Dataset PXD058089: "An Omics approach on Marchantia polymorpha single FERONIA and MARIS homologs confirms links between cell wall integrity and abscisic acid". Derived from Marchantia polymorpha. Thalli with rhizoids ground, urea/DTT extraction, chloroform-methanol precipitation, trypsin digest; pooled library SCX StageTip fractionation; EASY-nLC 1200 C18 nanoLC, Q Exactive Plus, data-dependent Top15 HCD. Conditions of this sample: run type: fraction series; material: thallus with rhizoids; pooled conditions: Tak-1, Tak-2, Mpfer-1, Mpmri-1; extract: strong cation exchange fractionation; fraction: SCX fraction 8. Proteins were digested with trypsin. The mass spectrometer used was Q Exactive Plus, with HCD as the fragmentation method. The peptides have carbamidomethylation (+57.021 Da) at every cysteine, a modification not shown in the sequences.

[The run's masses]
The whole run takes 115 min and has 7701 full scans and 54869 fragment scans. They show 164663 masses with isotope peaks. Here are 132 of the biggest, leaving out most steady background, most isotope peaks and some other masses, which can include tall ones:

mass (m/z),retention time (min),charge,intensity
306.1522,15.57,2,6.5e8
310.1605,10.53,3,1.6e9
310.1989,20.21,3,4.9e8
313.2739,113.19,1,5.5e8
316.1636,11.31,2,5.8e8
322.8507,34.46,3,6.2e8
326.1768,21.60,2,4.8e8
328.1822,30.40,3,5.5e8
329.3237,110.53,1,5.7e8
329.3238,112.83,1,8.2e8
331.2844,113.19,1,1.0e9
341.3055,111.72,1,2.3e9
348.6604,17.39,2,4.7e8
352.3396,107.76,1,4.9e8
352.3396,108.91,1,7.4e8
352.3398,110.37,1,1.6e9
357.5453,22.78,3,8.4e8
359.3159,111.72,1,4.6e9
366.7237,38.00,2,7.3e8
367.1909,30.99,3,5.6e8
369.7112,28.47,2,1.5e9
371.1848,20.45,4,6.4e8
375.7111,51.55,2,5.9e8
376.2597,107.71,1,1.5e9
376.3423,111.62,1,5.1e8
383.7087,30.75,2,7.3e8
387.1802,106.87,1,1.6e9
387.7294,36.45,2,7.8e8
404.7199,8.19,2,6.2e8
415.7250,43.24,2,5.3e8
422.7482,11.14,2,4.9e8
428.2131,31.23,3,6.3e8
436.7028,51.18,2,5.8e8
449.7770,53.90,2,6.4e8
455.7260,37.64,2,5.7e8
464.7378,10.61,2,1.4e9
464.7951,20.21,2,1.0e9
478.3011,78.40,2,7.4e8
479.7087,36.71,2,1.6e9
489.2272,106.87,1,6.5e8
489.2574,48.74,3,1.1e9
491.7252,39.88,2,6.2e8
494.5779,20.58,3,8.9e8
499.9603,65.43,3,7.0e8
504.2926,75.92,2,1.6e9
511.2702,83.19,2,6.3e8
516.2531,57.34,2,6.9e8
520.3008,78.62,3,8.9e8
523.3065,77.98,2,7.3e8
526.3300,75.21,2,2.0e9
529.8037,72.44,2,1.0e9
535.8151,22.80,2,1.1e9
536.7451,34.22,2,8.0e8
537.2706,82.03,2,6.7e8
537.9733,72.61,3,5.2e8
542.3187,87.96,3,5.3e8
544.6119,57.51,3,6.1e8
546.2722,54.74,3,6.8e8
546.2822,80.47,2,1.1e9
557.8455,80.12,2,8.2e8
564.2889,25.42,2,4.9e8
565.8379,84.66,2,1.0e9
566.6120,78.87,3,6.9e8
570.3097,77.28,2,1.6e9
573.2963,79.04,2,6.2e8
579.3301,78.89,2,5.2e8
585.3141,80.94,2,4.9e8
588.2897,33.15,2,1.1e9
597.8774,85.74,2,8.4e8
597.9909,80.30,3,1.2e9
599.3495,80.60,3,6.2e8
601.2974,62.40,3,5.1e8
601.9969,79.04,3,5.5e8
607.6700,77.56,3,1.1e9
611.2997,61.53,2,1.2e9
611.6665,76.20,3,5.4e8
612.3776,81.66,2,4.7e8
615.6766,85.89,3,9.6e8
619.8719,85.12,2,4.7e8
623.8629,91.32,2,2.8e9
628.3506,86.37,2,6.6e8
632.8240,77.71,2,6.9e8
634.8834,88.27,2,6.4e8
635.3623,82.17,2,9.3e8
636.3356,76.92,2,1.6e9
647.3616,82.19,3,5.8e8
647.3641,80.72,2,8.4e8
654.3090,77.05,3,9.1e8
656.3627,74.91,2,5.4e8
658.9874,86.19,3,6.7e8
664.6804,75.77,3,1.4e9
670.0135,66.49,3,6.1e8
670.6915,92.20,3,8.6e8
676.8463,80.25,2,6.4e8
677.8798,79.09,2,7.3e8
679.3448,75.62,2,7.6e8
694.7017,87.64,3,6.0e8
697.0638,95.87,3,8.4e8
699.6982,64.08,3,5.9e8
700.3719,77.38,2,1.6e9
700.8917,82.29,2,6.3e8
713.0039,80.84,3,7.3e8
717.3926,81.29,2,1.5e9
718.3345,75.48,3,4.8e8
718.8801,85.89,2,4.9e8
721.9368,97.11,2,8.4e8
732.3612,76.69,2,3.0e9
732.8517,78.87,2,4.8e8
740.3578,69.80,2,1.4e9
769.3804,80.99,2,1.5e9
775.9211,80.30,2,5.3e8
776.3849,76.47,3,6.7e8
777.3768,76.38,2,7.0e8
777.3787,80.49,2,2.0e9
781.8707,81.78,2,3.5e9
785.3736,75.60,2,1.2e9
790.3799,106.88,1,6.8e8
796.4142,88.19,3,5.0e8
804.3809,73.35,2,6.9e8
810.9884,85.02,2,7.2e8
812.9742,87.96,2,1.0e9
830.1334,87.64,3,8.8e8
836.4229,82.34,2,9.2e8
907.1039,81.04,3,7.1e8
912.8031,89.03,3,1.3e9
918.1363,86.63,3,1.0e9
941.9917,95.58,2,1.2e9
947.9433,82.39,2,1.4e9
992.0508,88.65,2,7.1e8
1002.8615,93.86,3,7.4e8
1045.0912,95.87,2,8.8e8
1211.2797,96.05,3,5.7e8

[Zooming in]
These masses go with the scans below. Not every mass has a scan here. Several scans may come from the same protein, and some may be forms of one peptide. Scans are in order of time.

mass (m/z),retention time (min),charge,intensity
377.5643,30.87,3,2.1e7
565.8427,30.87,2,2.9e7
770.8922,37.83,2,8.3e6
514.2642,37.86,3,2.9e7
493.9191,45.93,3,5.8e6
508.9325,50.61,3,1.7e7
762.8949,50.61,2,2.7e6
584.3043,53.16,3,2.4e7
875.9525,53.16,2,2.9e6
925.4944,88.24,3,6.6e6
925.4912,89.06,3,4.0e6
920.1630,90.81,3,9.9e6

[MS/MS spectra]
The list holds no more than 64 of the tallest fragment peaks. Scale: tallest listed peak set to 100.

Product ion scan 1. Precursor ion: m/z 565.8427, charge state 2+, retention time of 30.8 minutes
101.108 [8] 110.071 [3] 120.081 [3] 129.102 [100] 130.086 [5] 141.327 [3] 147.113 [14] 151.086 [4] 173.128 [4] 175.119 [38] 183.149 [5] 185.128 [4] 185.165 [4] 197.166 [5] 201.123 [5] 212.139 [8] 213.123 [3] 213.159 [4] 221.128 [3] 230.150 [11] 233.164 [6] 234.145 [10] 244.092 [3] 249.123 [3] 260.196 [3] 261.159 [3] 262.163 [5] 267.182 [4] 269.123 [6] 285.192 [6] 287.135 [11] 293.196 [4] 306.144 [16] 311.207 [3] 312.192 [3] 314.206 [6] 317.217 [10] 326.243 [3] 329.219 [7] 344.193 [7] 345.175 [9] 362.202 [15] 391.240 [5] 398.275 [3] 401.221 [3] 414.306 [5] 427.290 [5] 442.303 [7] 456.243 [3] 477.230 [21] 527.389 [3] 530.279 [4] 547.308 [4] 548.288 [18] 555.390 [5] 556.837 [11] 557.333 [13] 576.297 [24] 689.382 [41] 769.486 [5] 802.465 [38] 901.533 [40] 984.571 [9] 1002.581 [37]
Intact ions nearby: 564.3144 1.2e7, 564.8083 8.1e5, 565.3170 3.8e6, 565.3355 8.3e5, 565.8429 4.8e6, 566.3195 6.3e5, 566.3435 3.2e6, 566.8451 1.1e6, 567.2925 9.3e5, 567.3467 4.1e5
Call: KTVILVDQSK 99%
Annotated peaks: 101.11 is a1 | 129.10 is y1-H2O | 130.09 is y1-NH3 | 147.11 is y1 | 173.13 is internal TV-CO | 185.17 is internal VI-CO | 201.12 is internal TV | 212.14 is b2-H2O | 213.12 is b2-NH3 | 213.16 is internal VI | 230.15 is b2 | 234.15 is y2 | 244.09 is internal DQ | 311.21 is b3-H2O | 312.19 is b3-NH3 | 314.21 is internal TVI | 326.24 is internal VIL | 329.22 is b3 | 344.19 is y3-H2O | 345.18 is y3-NH3 | 362.20 is y3 | 414.31 is a4 | 427.29 is internal TVIL | 442.30 is b4 | 456.24 is internal LVDQ | 477.23 is y4 | 527.39 is a5 | 555.39 is b5 | 556.84 is precursor-H2O²⁺ | 557.33 is precursor-NH3²⁺ | 576.30 is y5 | 689.38 is y6 | 769.49 is b7 | 802.47 is y7 | 901.53 is y8 | 984.57 is b9 | 1002.58 is y9

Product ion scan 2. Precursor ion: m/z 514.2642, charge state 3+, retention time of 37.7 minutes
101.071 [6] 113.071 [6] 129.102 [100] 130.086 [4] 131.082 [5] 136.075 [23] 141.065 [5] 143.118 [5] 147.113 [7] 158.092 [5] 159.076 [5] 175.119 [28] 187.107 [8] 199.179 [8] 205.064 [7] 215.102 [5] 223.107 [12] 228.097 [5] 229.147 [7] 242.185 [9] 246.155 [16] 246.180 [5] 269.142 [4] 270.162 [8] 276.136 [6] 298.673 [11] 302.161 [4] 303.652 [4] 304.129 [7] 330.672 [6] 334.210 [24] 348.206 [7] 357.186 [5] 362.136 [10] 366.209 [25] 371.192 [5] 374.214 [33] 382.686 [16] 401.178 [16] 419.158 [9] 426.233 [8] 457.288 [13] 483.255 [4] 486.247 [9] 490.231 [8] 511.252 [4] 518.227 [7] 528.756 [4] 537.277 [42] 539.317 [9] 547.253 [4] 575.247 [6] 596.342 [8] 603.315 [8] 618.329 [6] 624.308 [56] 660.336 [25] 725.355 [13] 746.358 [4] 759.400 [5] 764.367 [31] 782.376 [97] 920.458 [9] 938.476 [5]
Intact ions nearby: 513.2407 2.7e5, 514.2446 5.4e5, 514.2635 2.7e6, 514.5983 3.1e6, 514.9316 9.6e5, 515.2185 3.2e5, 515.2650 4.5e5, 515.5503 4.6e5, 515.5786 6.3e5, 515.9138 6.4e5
Call: LKDVM(+15.99)GVGTSYQAR 98%
Annotated peaks: 101.07 is Q immonium | 131.08 is internal GT-CO | 136.08 is Y immonium | 141.07 is internal GT-H2O | 158.09 is y1-NH3 | 159.08 is internal GT | 175.12 is y1 | 187.11 is internal DV-CO | 205.06 is internal M(+15.99)G | 215.10 is internal DV | 242.19 is b2 | 246.16 is y2 | 269.14 is y4²⁺ | 302.16 is b5²⁺ | 303.65 is y5-H2O²⁺ | 304.13 is internal VM(+15.99)G | 330.67 is b6²⁺ | 357.19 is y3-NH3 | 362.14 is internal DVM(+15.99) | 374.21 is y3 | 382.69 is y7-H2O²⁺ | 419.16 is internal DVM(+15.99)G | 490.23 is internal KDVM(+15.99) | 537.28 is y4 | 539.32 is b5-CH4SO | 596.34 is b6-CH4SO | 603.32 is b5 | 624.31 is y5 | 660.34 is b6 | 725.36 is y6 | 759.40 is b7 | 764.37 is y7-H2O | 782.38 is y7 | 920.46 is y9-H2O

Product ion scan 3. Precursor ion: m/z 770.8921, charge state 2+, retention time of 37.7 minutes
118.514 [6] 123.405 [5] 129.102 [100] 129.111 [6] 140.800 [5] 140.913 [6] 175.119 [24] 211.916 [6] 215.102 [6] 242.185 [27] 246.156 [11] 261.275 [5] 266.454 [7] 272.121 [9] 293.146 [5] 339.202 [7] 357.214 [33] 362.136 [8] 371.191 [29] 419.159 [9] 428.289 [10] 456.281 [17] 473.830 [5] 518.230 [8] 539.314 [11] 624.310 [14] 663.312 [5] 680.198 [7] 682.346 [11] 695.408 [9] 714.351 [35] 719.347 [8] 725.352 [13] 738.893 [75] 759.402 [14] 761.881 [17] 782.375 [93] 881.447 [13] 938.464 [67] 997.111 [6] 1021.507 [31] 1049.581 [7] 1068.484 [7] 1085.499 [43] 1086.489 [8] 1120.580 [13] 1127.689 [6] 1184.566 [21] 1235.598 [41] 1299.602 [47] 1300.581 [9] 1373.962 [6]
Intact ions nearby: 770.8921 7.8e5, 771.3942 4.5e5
Same neutral mass as scan 2, in a different charge state and at about the same time. The peaks in common include scan 2's b2, b7, y1, y2, y5, y6 and y7.
Call: LKDVM(+15.99)GVGTSYQAR 99%
Annotated peaks: 175.12 is y1 | 215.10 is internal DV | 242.19 is b2 | 246.16 is y2 | 339.20 is b3-H2O | 357.21 is b3 | 362.14 is internal DVM(+15.99) | 419.16 is internal DVM(+15.99)G | 428.29 is a4 | 456.28 is b4 | 539.31 is b5-CH4SO | 624.31 is y5 | 682.35 is y13-CH4SO²⁺ | 695.41 is b7-CH4SO | 714.35 is y13²⁺ | 725.35 is y6 | 738.89 is precursor-CH4SO²⁺ | 759.40 is b7 | 761.88 is precursor-H2O²⁺ | 782.38 is y7 | 881.45 is y8 | 938.46 is y9 | 1021.51 is y10-CH4SO | 1068.48 is y10-NH3 | 1085.50 is y10 | 1184.57 is y11 | 1235.60 is y12-CH4SO | 1299.60 is y12

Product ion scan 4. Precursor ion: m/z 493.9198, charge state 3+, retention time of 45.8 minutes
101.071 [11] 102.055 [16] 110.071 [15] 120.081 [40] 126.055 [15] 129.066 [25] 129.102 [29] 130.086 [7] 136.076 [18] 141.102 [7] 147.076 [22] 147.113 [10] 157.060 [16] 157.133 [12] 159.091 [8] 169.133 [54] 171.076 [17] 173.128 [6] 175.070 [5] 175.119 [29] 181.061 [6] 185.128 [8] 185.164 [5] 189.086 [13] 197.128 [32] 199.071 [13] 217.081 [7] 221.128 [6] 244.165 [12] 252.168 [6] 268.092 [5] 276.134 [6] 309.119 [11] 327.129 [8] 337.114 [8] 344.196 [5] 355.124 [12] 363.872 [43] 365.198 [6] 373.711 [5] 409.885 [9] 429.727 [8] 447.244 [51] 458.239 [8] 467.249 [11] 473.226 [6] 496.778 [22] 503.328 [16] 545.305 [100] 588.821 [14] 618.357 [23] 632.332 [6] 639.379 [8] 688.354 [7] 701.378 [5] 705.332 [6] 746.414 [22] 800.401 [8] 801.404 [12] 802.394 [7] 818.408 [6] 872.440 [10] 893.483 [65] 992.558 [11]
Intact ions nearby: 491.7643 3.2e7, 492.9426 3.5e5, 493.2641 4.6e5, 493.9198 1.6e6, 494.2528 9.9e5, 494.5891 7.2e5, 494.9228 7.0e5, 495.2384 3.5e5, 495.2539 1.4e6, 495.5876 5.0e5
Call: ESSSPVFQDSLKR 99%
Annotated peaks: 101.07 is Q immonium | 102.06 is a1 | 120.08 is F immonium | 147.08 is internal SS-CO | 157.06 is internal SS-H2O | 169.13 is internal PV-CO | 175.07 is internal SS | 175.12 is y1 | 189.09 is a2 | 197.13 is internal PV | 199.07 is b2-H2O | 217.08 is b2 | 252.17 is y4²⁺ | 276.13 is internal FQ | 344.20 is internal PVF | 365.20 is y6-NH3²⁺ | 373.71 is y6²⁺ | 447.24 is y7²⁺ | 496.78 is y8²⁺ | 503.33 is y4 | 545.31 is y9²⁺ | 588.82 is y10²⁺ | 618.36 is y5 | 632.33 is y11²⁺ | 746.41 is y6 | 893.48 is y7 | 992.56 is y8

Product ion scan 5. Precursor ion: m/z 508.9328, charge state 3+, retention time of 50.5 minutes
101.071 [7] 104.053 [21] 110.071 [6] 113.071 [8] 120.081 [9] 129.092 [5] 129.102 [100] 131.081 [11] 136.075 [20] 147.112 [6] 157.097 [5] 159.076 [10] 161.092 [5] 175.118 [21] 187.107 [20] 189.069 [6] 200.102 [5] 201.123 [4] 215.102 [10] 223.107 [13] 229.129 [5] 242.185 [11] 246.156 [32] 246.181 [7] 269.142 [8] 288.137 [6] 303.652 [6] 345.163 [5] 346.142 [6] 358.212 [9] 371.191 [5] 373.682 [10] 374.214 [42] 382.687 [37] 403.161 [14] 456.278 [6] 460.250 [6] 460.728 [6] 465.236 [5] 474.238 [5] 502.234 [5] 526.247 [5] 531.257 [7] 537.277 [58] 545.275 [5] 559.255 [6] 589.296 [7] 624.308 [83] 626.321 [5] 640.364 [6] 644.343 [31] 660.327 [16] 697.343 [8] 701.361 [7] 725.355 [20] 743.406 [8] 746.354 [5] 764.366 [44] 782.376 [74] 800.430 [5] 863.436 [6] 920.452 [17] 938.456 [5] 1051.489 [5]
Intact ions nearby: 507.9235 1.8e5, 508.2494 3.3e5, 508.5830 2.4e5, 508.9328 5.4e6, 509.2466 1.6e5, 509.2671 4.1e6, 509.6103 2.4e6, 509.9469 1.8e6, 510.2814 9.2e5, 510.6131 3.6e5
Compared with scan 3, the neutral mass is about 15.99 Da lighter. Shared peaks include scan 3's b2, b4, y1, y2, y5, y6, y7 and y9. Shifted by that mass: that scan's b7 to 743.41.
Call: LKDVMGVGTSYQAR 99%
Annotated peaks: 101.07 is Q immonium | 104.05 is M immonium | 129.10 is internal GV-CO | 131.08 is internal GT-CO | 136.08 is Y immonium | 157.10 is internal GV | 159.08 is internal GT | 175.12 is y1 | 187.11 is internal DV-CO | 189.07 is internal MG | 200.10 is internal QA | 215.10 is internal DV | 229.13 is y2-NH3 | 242.19 is b2 | 246.16 is y2 | 269.14 is y4²⁺ | 288.14 is internal VMG | 303.65 is y5-H2O²⁺ | 346.14 is internal DVM | 374.21 is y3 | 382.69 is y7-H2O²⁺ | 403.16 is internal DVMG | 456.28 is b4 | 460.73 is y9-H2O²⁺ | 474.24 is internal KDVM | 526.25 is y10-H2O²⁺ | 537.28 is y4 | 624.31 is y5 | 644.34 is b6 | 697.34 is y13-H2O²⁺ | 725.36 is y6 | 743.41 is b7 | 764.37 is y7-H2O | 782.38 is y7 | 800.43 is b8 | 863.44 is y8-H2O | 920.45 is y9-H2O | 938.46 is y9 | 1051.49 is y10-H2O
Another precursor seems to contribute: LKAPTEVQAEVDAR, charge 3, m/z 509.61; its peaks: 460.25 is y4 | 589.30 is y5 | 640.36 is b6 | 660.33 is y6

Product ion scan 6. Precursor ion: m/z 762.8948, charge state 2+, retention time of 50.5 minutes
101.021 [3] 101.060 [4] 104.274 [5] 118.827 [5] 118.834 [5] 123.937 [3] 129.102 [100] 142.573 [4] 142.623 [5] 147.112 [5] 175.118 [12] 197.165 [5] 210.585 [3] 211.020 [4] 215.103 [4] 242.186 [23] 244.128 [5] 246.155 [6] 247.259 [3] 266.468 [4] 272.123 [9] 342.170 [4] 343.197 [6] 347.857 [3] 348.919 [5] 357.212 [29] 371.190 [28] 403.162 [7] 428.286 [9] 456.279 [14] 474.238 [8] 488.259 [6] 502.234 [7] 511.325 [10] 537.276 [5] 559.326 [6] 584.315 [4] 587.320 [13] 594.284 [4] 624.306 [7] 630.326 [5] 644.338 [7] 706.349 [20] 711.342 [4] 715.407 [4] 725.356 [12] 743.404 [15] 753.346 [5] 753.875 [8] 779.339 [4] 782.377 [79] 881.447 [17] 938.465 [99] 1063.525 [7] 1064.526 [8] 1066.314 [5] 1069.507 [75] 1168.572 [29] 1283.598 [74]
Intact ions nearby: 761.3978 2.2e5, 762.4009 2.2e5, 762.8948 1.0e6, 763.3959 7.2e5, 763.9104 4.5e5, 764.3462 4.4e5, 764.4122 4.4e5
Same neutral mass as scan 5, in a different charge state and at about the same time. Shared peaks include scan 5's b7, y1, y2, y4, y5, y6, y7 and y9.
Call: LKDVMGVGTSYQAR 99%
Annotated peaks: 175.12 is y1 | 215.10 is internal DV | 242.19 is b2 | 244.13 is internal KD | 246.16 is y2 | 343.20 is internal KDV | 357.21 is b3 | 403.16 is internal DVMG | 428.29 is a4 | 456.28 is b4 | 474.24 is internal KDVM | 537.28 is y4 | 559.33 is a5 | 587.32 is b5 | 624.31 is y5 | 644.34 is b6 | 706.35 is y13²⁺ | 725.36 is y6 | 743.40 is b7 | 782.38 is y7 | 881.45 is y8 | 938.47 is y9 | 1069.51 is y10 | 1168.57 is y11 | 1283.60 is y12

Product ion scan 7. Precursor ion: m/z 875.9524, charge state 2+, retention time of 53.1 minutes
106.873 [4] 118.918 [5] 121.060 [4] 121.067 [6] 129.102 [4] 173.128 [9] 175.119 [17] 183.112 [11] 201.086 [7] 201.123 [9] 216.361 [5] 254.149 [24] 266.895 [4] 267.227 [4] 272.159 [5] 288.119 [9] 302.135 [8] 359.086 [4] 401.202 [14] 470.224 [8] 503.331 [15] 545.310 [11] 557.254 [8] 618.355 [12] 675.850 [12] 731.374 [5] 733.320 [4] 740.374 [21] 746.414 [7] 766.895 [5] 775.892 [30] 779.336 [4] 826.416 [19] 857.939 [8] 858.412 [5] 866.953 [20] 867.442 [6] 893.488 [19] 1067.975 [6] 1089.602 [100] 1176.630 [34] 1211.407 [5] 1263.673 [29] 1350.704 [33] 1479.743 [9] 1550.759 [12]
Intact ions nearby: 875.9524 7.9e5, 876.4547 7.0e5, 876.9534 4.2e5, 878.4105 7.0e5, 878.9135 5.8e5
Relative to scan 4, the neutral mass is about 271.15 Da heavier. Shared peaks include scan 4's y1, y4, y5, y6, y7 and y9²⁺.
Call: VTAESSSPVFQDSLKR 99%
Annotated peaks: 173.13 is a2 | 175.12 is y1 | 183.11 is b2-H2O | 201.09 is internal AE | 201.12 is b2 | 254.15 is b3-H2O | 272.16 is b3 | 288.12 is internal AES | 302.14 is internal TAE | 401.20 is b4 | 470.22 is b5-H2O | 503.33 is y4 | 545.31 is y9²⁺ | 557.25 is b6-H2O | 618.36 is y5 | 675.85 is y12²⁺ | 731.37 is y13-H2O²⁺ | 740.37 is y13²⁺ | 746.41 is y6 | 766.90 is y14-H2O²⁺ | 775.89 is y14²⁺ | 826.42 is y15²⁺ | 858.41 is b9 | 866.95 is precursor-H2O²⁺ | 867.44 is precursor-NH3²⁺ | 893.49 is y7 | 1089.60 is y9 | 1176.63 is y10 | 1263.67 is y11 | 1350.70 is y12 | 1479.74 is y13 | 1550.76 is y14

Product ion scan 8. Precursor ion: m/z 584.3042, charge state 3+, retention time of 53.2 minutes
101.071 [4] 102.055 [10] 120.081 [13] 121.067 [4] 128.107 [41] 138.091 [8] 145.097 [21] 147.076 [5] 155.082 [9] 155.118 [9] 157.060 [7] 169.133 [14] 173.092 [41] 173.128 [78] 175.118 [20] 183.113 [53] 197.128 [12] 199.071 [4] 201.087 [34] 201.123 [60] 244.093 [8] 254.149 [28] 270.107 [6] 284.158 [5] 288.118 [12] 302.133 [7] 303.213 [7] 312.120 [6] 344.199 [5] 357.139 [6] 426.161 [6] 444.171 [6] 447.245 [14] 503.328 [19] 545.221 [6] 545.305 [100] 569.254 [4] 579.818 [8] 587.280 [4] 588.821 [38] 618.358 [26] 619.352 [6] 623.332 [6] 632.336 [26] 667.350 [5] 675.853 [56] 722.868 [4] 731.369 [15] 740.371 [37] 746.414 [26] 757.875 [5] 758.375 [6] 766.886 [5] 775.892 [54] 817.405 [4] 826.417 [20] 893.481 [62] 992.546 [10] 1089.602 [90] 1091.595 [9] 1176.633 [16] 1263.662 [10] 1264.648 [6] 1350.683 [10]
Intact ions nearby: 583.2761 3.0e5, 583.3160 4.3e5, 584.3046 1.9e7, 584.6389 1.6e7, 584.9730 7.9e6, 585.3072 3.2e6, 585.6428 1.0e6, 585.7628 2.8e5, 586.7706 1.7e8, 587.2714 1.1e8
Same neutral mass as scan 7, in a different charge state and at about the same time. The peaks in common include scan 7's y9, y9²⁺, y10, y11, y12²⁺, y13²⁺, y14²⁺ and y15²⁺.
Call: VTAESSSPVFQDSLKR 99%
Annotated peaks: 101.07 is Q immonium | 102.06 is E immonium | 120.08 is F immonium | 145.10 is internal TA-CO | 155.08 is internal TA-H2O | 169.13 is internal PV-CO | 173.09 is internal TA | 173.13 is a2 | 175.12 is y1 | 183.11 is b2-H2O | 197.13 is internal PV | 201.09 is internal AE | 201.12 is b2 | 244.09 is internal QD | 254.15 is b3-H2O | 270.11 is internal AES-H2O | 284.16 is internal SPV | 288.12 is internal AES | 302.13 is internal TAE | 303.21 is y2 | 344.20 is internal PVF | 447.25 is y7²⁺ | 503.33 is y4 | 545.31 is y9²⁺ | 579.82 is y10-H2O²⁺ | 587.28 is internal PVFQD | 588.82 is y10²⁺ | 618.36 is y5 | 623.33 is y11-H2O²⁺ | 632.34 is y11²⁺ | 675.85 is y12²⁺ | 731.37 is y13-H2O²⁺ | 740.37 is y13²⁺ | 746.41 is y6 | 766.89 is y14-H2O²⁺ | 775.89 is y14²⁺ | 817.41 is y15-H2O²⁺ | 826.42 is y15²⁺ | 893.48 is y7 | 992.55 is y8 | 1089.60 is y9 | 1176.63 is y10 | 1263.66 is y11

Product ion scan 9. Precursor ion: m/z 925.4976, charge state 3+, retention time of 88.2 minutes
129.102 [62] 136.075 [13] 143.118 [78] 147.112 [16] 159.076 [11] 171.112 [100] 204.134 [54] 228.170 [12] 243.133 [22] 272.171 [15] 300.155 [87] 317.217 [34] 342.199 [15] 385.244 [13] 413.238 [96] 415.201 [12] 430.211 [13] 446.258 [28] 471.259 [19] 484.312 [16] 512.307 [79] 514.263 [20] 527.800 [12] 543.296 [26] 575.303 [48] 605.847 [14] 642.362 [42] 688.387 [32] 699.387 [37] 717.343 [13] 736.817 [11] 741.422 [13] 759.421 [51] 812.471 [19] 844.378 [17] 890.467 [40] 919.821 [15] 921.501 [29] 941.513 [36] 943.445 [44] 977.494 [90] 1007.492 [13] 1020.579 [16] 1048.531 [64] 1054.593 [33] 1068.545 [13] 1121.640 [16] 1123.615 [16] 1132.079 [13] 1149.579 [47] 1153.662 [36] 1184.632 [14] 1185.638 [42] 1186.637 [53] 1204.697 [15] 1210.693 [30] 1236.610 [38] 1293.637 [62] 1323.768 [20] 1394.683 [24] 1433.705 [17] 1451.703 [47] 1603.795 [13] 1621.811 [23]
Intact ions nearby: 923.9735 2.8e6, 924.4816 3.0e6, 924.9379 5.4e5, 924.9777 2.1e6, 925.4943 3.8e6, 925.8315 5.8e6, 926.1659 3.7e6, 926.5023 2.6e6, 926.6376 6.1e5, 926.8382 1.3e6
Call: AVELVKPGM(+15.99)IVGLGTGSTASMAIEELGK 99%
Annotated peaks: 129.10 is y1-H2O | 143.12 is a2 | 147.11 is y1 | 159.08 is internal GT | 171.11 is b2 | 204.13 is y2 | 228.17 is internal VK | 243.13 is internal EL | 300.16 is b3 | 317.22 is y3 | 342.20 is internal VEL | 385.24 is a4 | 413.24 is b4 | 415.20 is internal PGM(+15.99)I | 430.21 is internal KPGM(+15.99) | 446.26 is y4 | 471.26 is b9²⁺ | 484.31 is a5 | 512.31 is b5 | 527.80 is b10²⁺ | 575.30 is y5 | 605.85 is b12²⁺ | 688.39 is y6 | 717.34 is y15-H2O²⁺ | 741.42 is b15²⁺ | 759.42 is y7 | 890.47 is y8 | 919.82 is precursor-NH3³⁺ | 941.51 is b9 | 977.49 is y9 | 1048.53 is y10 | 1054.59 is b10 | 1132.08 is y23²⁺ | 1149.58 is y11 | 1153.66 is b11 | 1210.69 is b12 | 1236.61 is y12 | 1293.64 is y13 | 1323.77 is b13 | 1394.68 is y14 | 1451.70 is y15 | 1603.80 is y17-H2O | 1621.81 is y17

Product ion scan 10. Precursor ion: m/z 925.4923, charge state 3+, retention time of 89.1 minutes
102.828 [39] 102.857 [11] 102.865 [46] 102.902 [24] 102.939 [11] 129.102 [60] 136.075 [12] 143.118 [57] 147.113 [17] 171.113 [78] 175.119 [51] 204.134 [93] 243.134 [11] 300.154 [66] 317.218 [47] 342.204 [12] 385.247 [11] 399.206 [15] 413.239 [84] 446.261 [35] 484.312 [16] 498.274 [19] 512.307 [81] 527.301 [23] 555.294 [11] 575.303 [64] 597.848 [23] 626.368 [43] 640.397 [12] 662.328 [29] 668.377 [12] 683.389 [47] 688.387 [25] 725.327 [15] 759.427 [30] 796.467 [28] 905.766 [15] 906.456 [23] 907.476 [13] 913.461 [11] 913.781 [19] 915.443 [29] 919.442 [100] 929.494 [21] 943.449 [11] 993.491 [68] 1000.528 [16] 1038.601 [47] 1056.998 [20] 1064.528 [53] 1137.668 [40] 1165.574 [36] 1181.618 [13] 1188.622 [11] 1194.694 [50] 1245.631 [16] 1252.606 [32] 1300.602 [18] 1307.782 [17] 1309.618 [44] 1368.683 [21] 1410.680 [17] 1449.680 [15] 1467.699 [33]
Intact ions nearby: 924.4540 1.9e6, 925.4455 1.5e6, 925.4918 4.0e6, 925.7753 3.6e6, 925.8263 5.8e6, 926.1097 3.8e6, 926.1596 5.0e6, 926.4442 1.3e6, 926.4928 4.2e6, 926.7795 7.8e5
The same precursor as scan 9. A modification may sit on another residue here, which would move the fragments between the two sites. The peaks in common include scan 9's b5, y1, y2, y3, y4, y5, y6 and y7.
Call: AVELVKPGMIVGLGTGSTASM(+15.99)AIEELGK 99%
Annotated peaks: 129.10 is y1-H2O | 143.12 is a2 | 147.11 is y1 | 171.11 is b2 | 204.13 is y2 | 243.13 is internal EL | 300.15 is b3 | 317.22 is y3 | 342.20 is internal VEL | 385.25 is a4 | 399.21 is internal PGMI | 413.24 is b4 | 446.26 is y4 | 484.31 is a5 | 498.27 is internal PGMIV | 512.31 is b5 | 555.29 is internal PGMIVG | 575.30 is y5 | 597.85 is b12²⁺ | 640.40 is b6 | 688.39 is y6 | 759.43 is y7 | 906.46 is y8 | 929.49 is y9-CH4SO | 993.49 is y9 | 1000.53 is y10-CH4SO | 1038.60 is b10 | 1064.53 is y10 | 1137.67 is b11 | 1165.57 is y11 | 1181.62 is y24²⁺ | 1194.69 is b12 | 1245.63 is y13-CH4SO | 1252.61 is y12 | 1307.78 is b13 | 1309.62 is y13 | 1410.68 is y14 | 1449.68 is y15-H2O | 1467.70 is y15

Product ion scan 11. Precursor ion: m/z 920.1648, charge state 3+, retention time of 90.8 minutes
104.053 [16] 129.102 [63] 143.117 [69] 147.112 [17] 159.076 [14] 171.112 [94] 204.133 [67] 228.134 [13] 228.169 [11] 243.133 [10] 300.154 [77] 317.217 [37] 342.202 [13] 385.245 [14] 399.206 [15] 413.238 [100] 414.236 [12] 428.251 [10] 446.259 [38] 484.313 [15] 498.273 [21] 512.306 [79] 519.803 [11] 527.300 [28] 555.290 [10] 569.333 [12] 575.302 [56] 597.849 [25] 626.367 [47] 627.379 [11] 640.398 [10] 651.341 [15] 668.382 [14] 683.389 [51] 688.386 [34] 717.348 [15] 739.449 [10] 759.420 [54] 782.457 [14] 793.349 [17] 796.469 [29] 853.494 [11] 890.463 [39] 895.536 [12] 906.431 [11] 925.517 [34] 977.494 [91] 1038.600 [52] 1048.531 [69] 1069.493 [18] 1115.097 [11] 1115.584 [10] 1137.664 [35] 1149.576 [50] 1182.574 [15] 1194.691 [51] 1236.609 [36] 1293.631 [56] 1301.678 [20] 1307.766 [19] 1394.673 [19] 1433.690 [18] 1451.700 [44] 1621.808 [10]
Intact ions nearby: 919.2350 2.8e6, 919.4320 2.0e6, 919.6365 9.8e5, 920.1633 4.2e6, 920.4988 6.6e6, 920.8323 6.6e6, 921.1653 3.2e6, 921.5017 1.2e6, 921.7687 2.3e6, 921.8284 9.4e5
Compared with scan 10, the neutral mass is about 15.98 Da lighter. Recurring here: that scan's b13, y1, y2, y3, y4, y5, y6 and y7. Shifted by that mass: that scan's y8 to 890.46, y9 to 977.49, y10 to 1048.53, y11 to 1149.58, y12 to 1236.61.
Call: AVELVKPGMIVGLGTGSTASMAIEELGK 99%
Annotated peaks: 104.05 is M immonium | 129.10 is y1-H2O | 143.12 is a2 | 147.11 is y1 | 159.08 is internal GT | 171.11 is b2 | 204.13 is y2 | 228.13 is internal GLG | 228.17 is internal VK | 243.13 is internal EL | 300.15 is b3 | 317.22 is y3 | 342.20 is internal VEL | 385.25 is a4 | 399.21 is internal PGMI | 413.24 is b4 | 428.25 is y4-H2O | 446.26 is y4 | 484.31 is a5 | 498.27 is internal PGMIV | 512.31 is b5 | 519.80 is b10²⁺ | 555.29 is internal PGMIVG | 569.33 is b11²⁺ | 575.30 is y5 | 597.85 is b12²⁺ | 640.40 is b6 | 688.39 is y6 | 717.35 is y15-H2O²⁺ | 759.42 is y7 | 890.46 is y8 | 925.52 is b9 | 977.49 is y9 | 1038.60 is b10 | 1048.53 is y10 | 1137.66 is b11 | 1149.58 is y11 | 1194.69 is b12 | 1236.61 is y12 | 1293.63 is y13 | 1307.77 is b13 | 1394.67 is y14 | 1433.69 is y15-H2O | 1451.70 is y15 | 1621.81 is y17
Another precursor seems to contribute: STIGGQILYLSGMVDER, charge 2, m/z 919.97; its peaks: 793.35 is y7 | 906.43 is y8 | 1069.49 is y9 | 1182.57 is y10

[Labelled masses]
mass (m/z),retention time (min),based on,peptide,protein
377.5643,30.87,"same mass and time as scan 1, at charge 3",KTVILVDQSK,ribose-5-phosphate isomerase (A0A176W2D7)
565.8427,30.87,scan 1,KTVILVDQSK,ribose-5-phosphate isomerase (A0A176W2D7)
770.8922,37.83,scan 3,LKDVM(+15.99)GVGTSYQAR,ribose-5-phosphate isomerase (A0A176W2D7)
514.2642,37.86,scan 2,LKDVM(+15.99)GVGTSYQAR,ribose-5-phosphate isomerase (A0A176W2D7)
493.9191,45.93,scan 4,ESSSPVFQDSLKR,ribose-5-phosphate isomerase (A0A176W2D7)
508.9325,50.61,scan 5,LKDVMGVGTSYQAR,ribose-5-phosphate isomerase (A0A176W2D7)
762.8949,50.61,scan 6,LKDVMGVGTSYQAR,ribose-5-phosphate isomerase (A0A176W2D7)
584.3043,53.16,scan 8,VTAESSSPVFQDSLKR,ribose-5-phosphate isomerase (A0A176W2D7)
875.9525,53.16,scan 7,VTAESSSPVFQDSLKR,ribose-5-phosphate isomerase (A0A176W2D7)
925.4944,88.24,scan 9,AVELVKPGM(+15.99)IVGLGTGSTASMAIEELGK,ribose-5-phosphate isomerase (A0A176W2D7)
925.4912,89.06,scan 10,AVELVKPGMIVGLGTGSTASM(+15.99)AIEELGK,ribose-5-phosphate isomerase (A0A176W2D7)
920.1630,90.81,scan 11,AVELVKPGMIVGLGTGSTASMAIEELGK,ribose-5-phosphate isomerase (A0A176W2D7)

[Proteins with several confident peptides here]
- Scans 1, 2, 3, 4, 5, 6, 7, 8, 9, 10 and 11: 5 peptides of ribose-5-phosphate isomerase (AXG93_4332s1150, A0A176W2D7). These scans cover residues 91-106, 112-139, 146-159 and 214-223 of its 352 residues.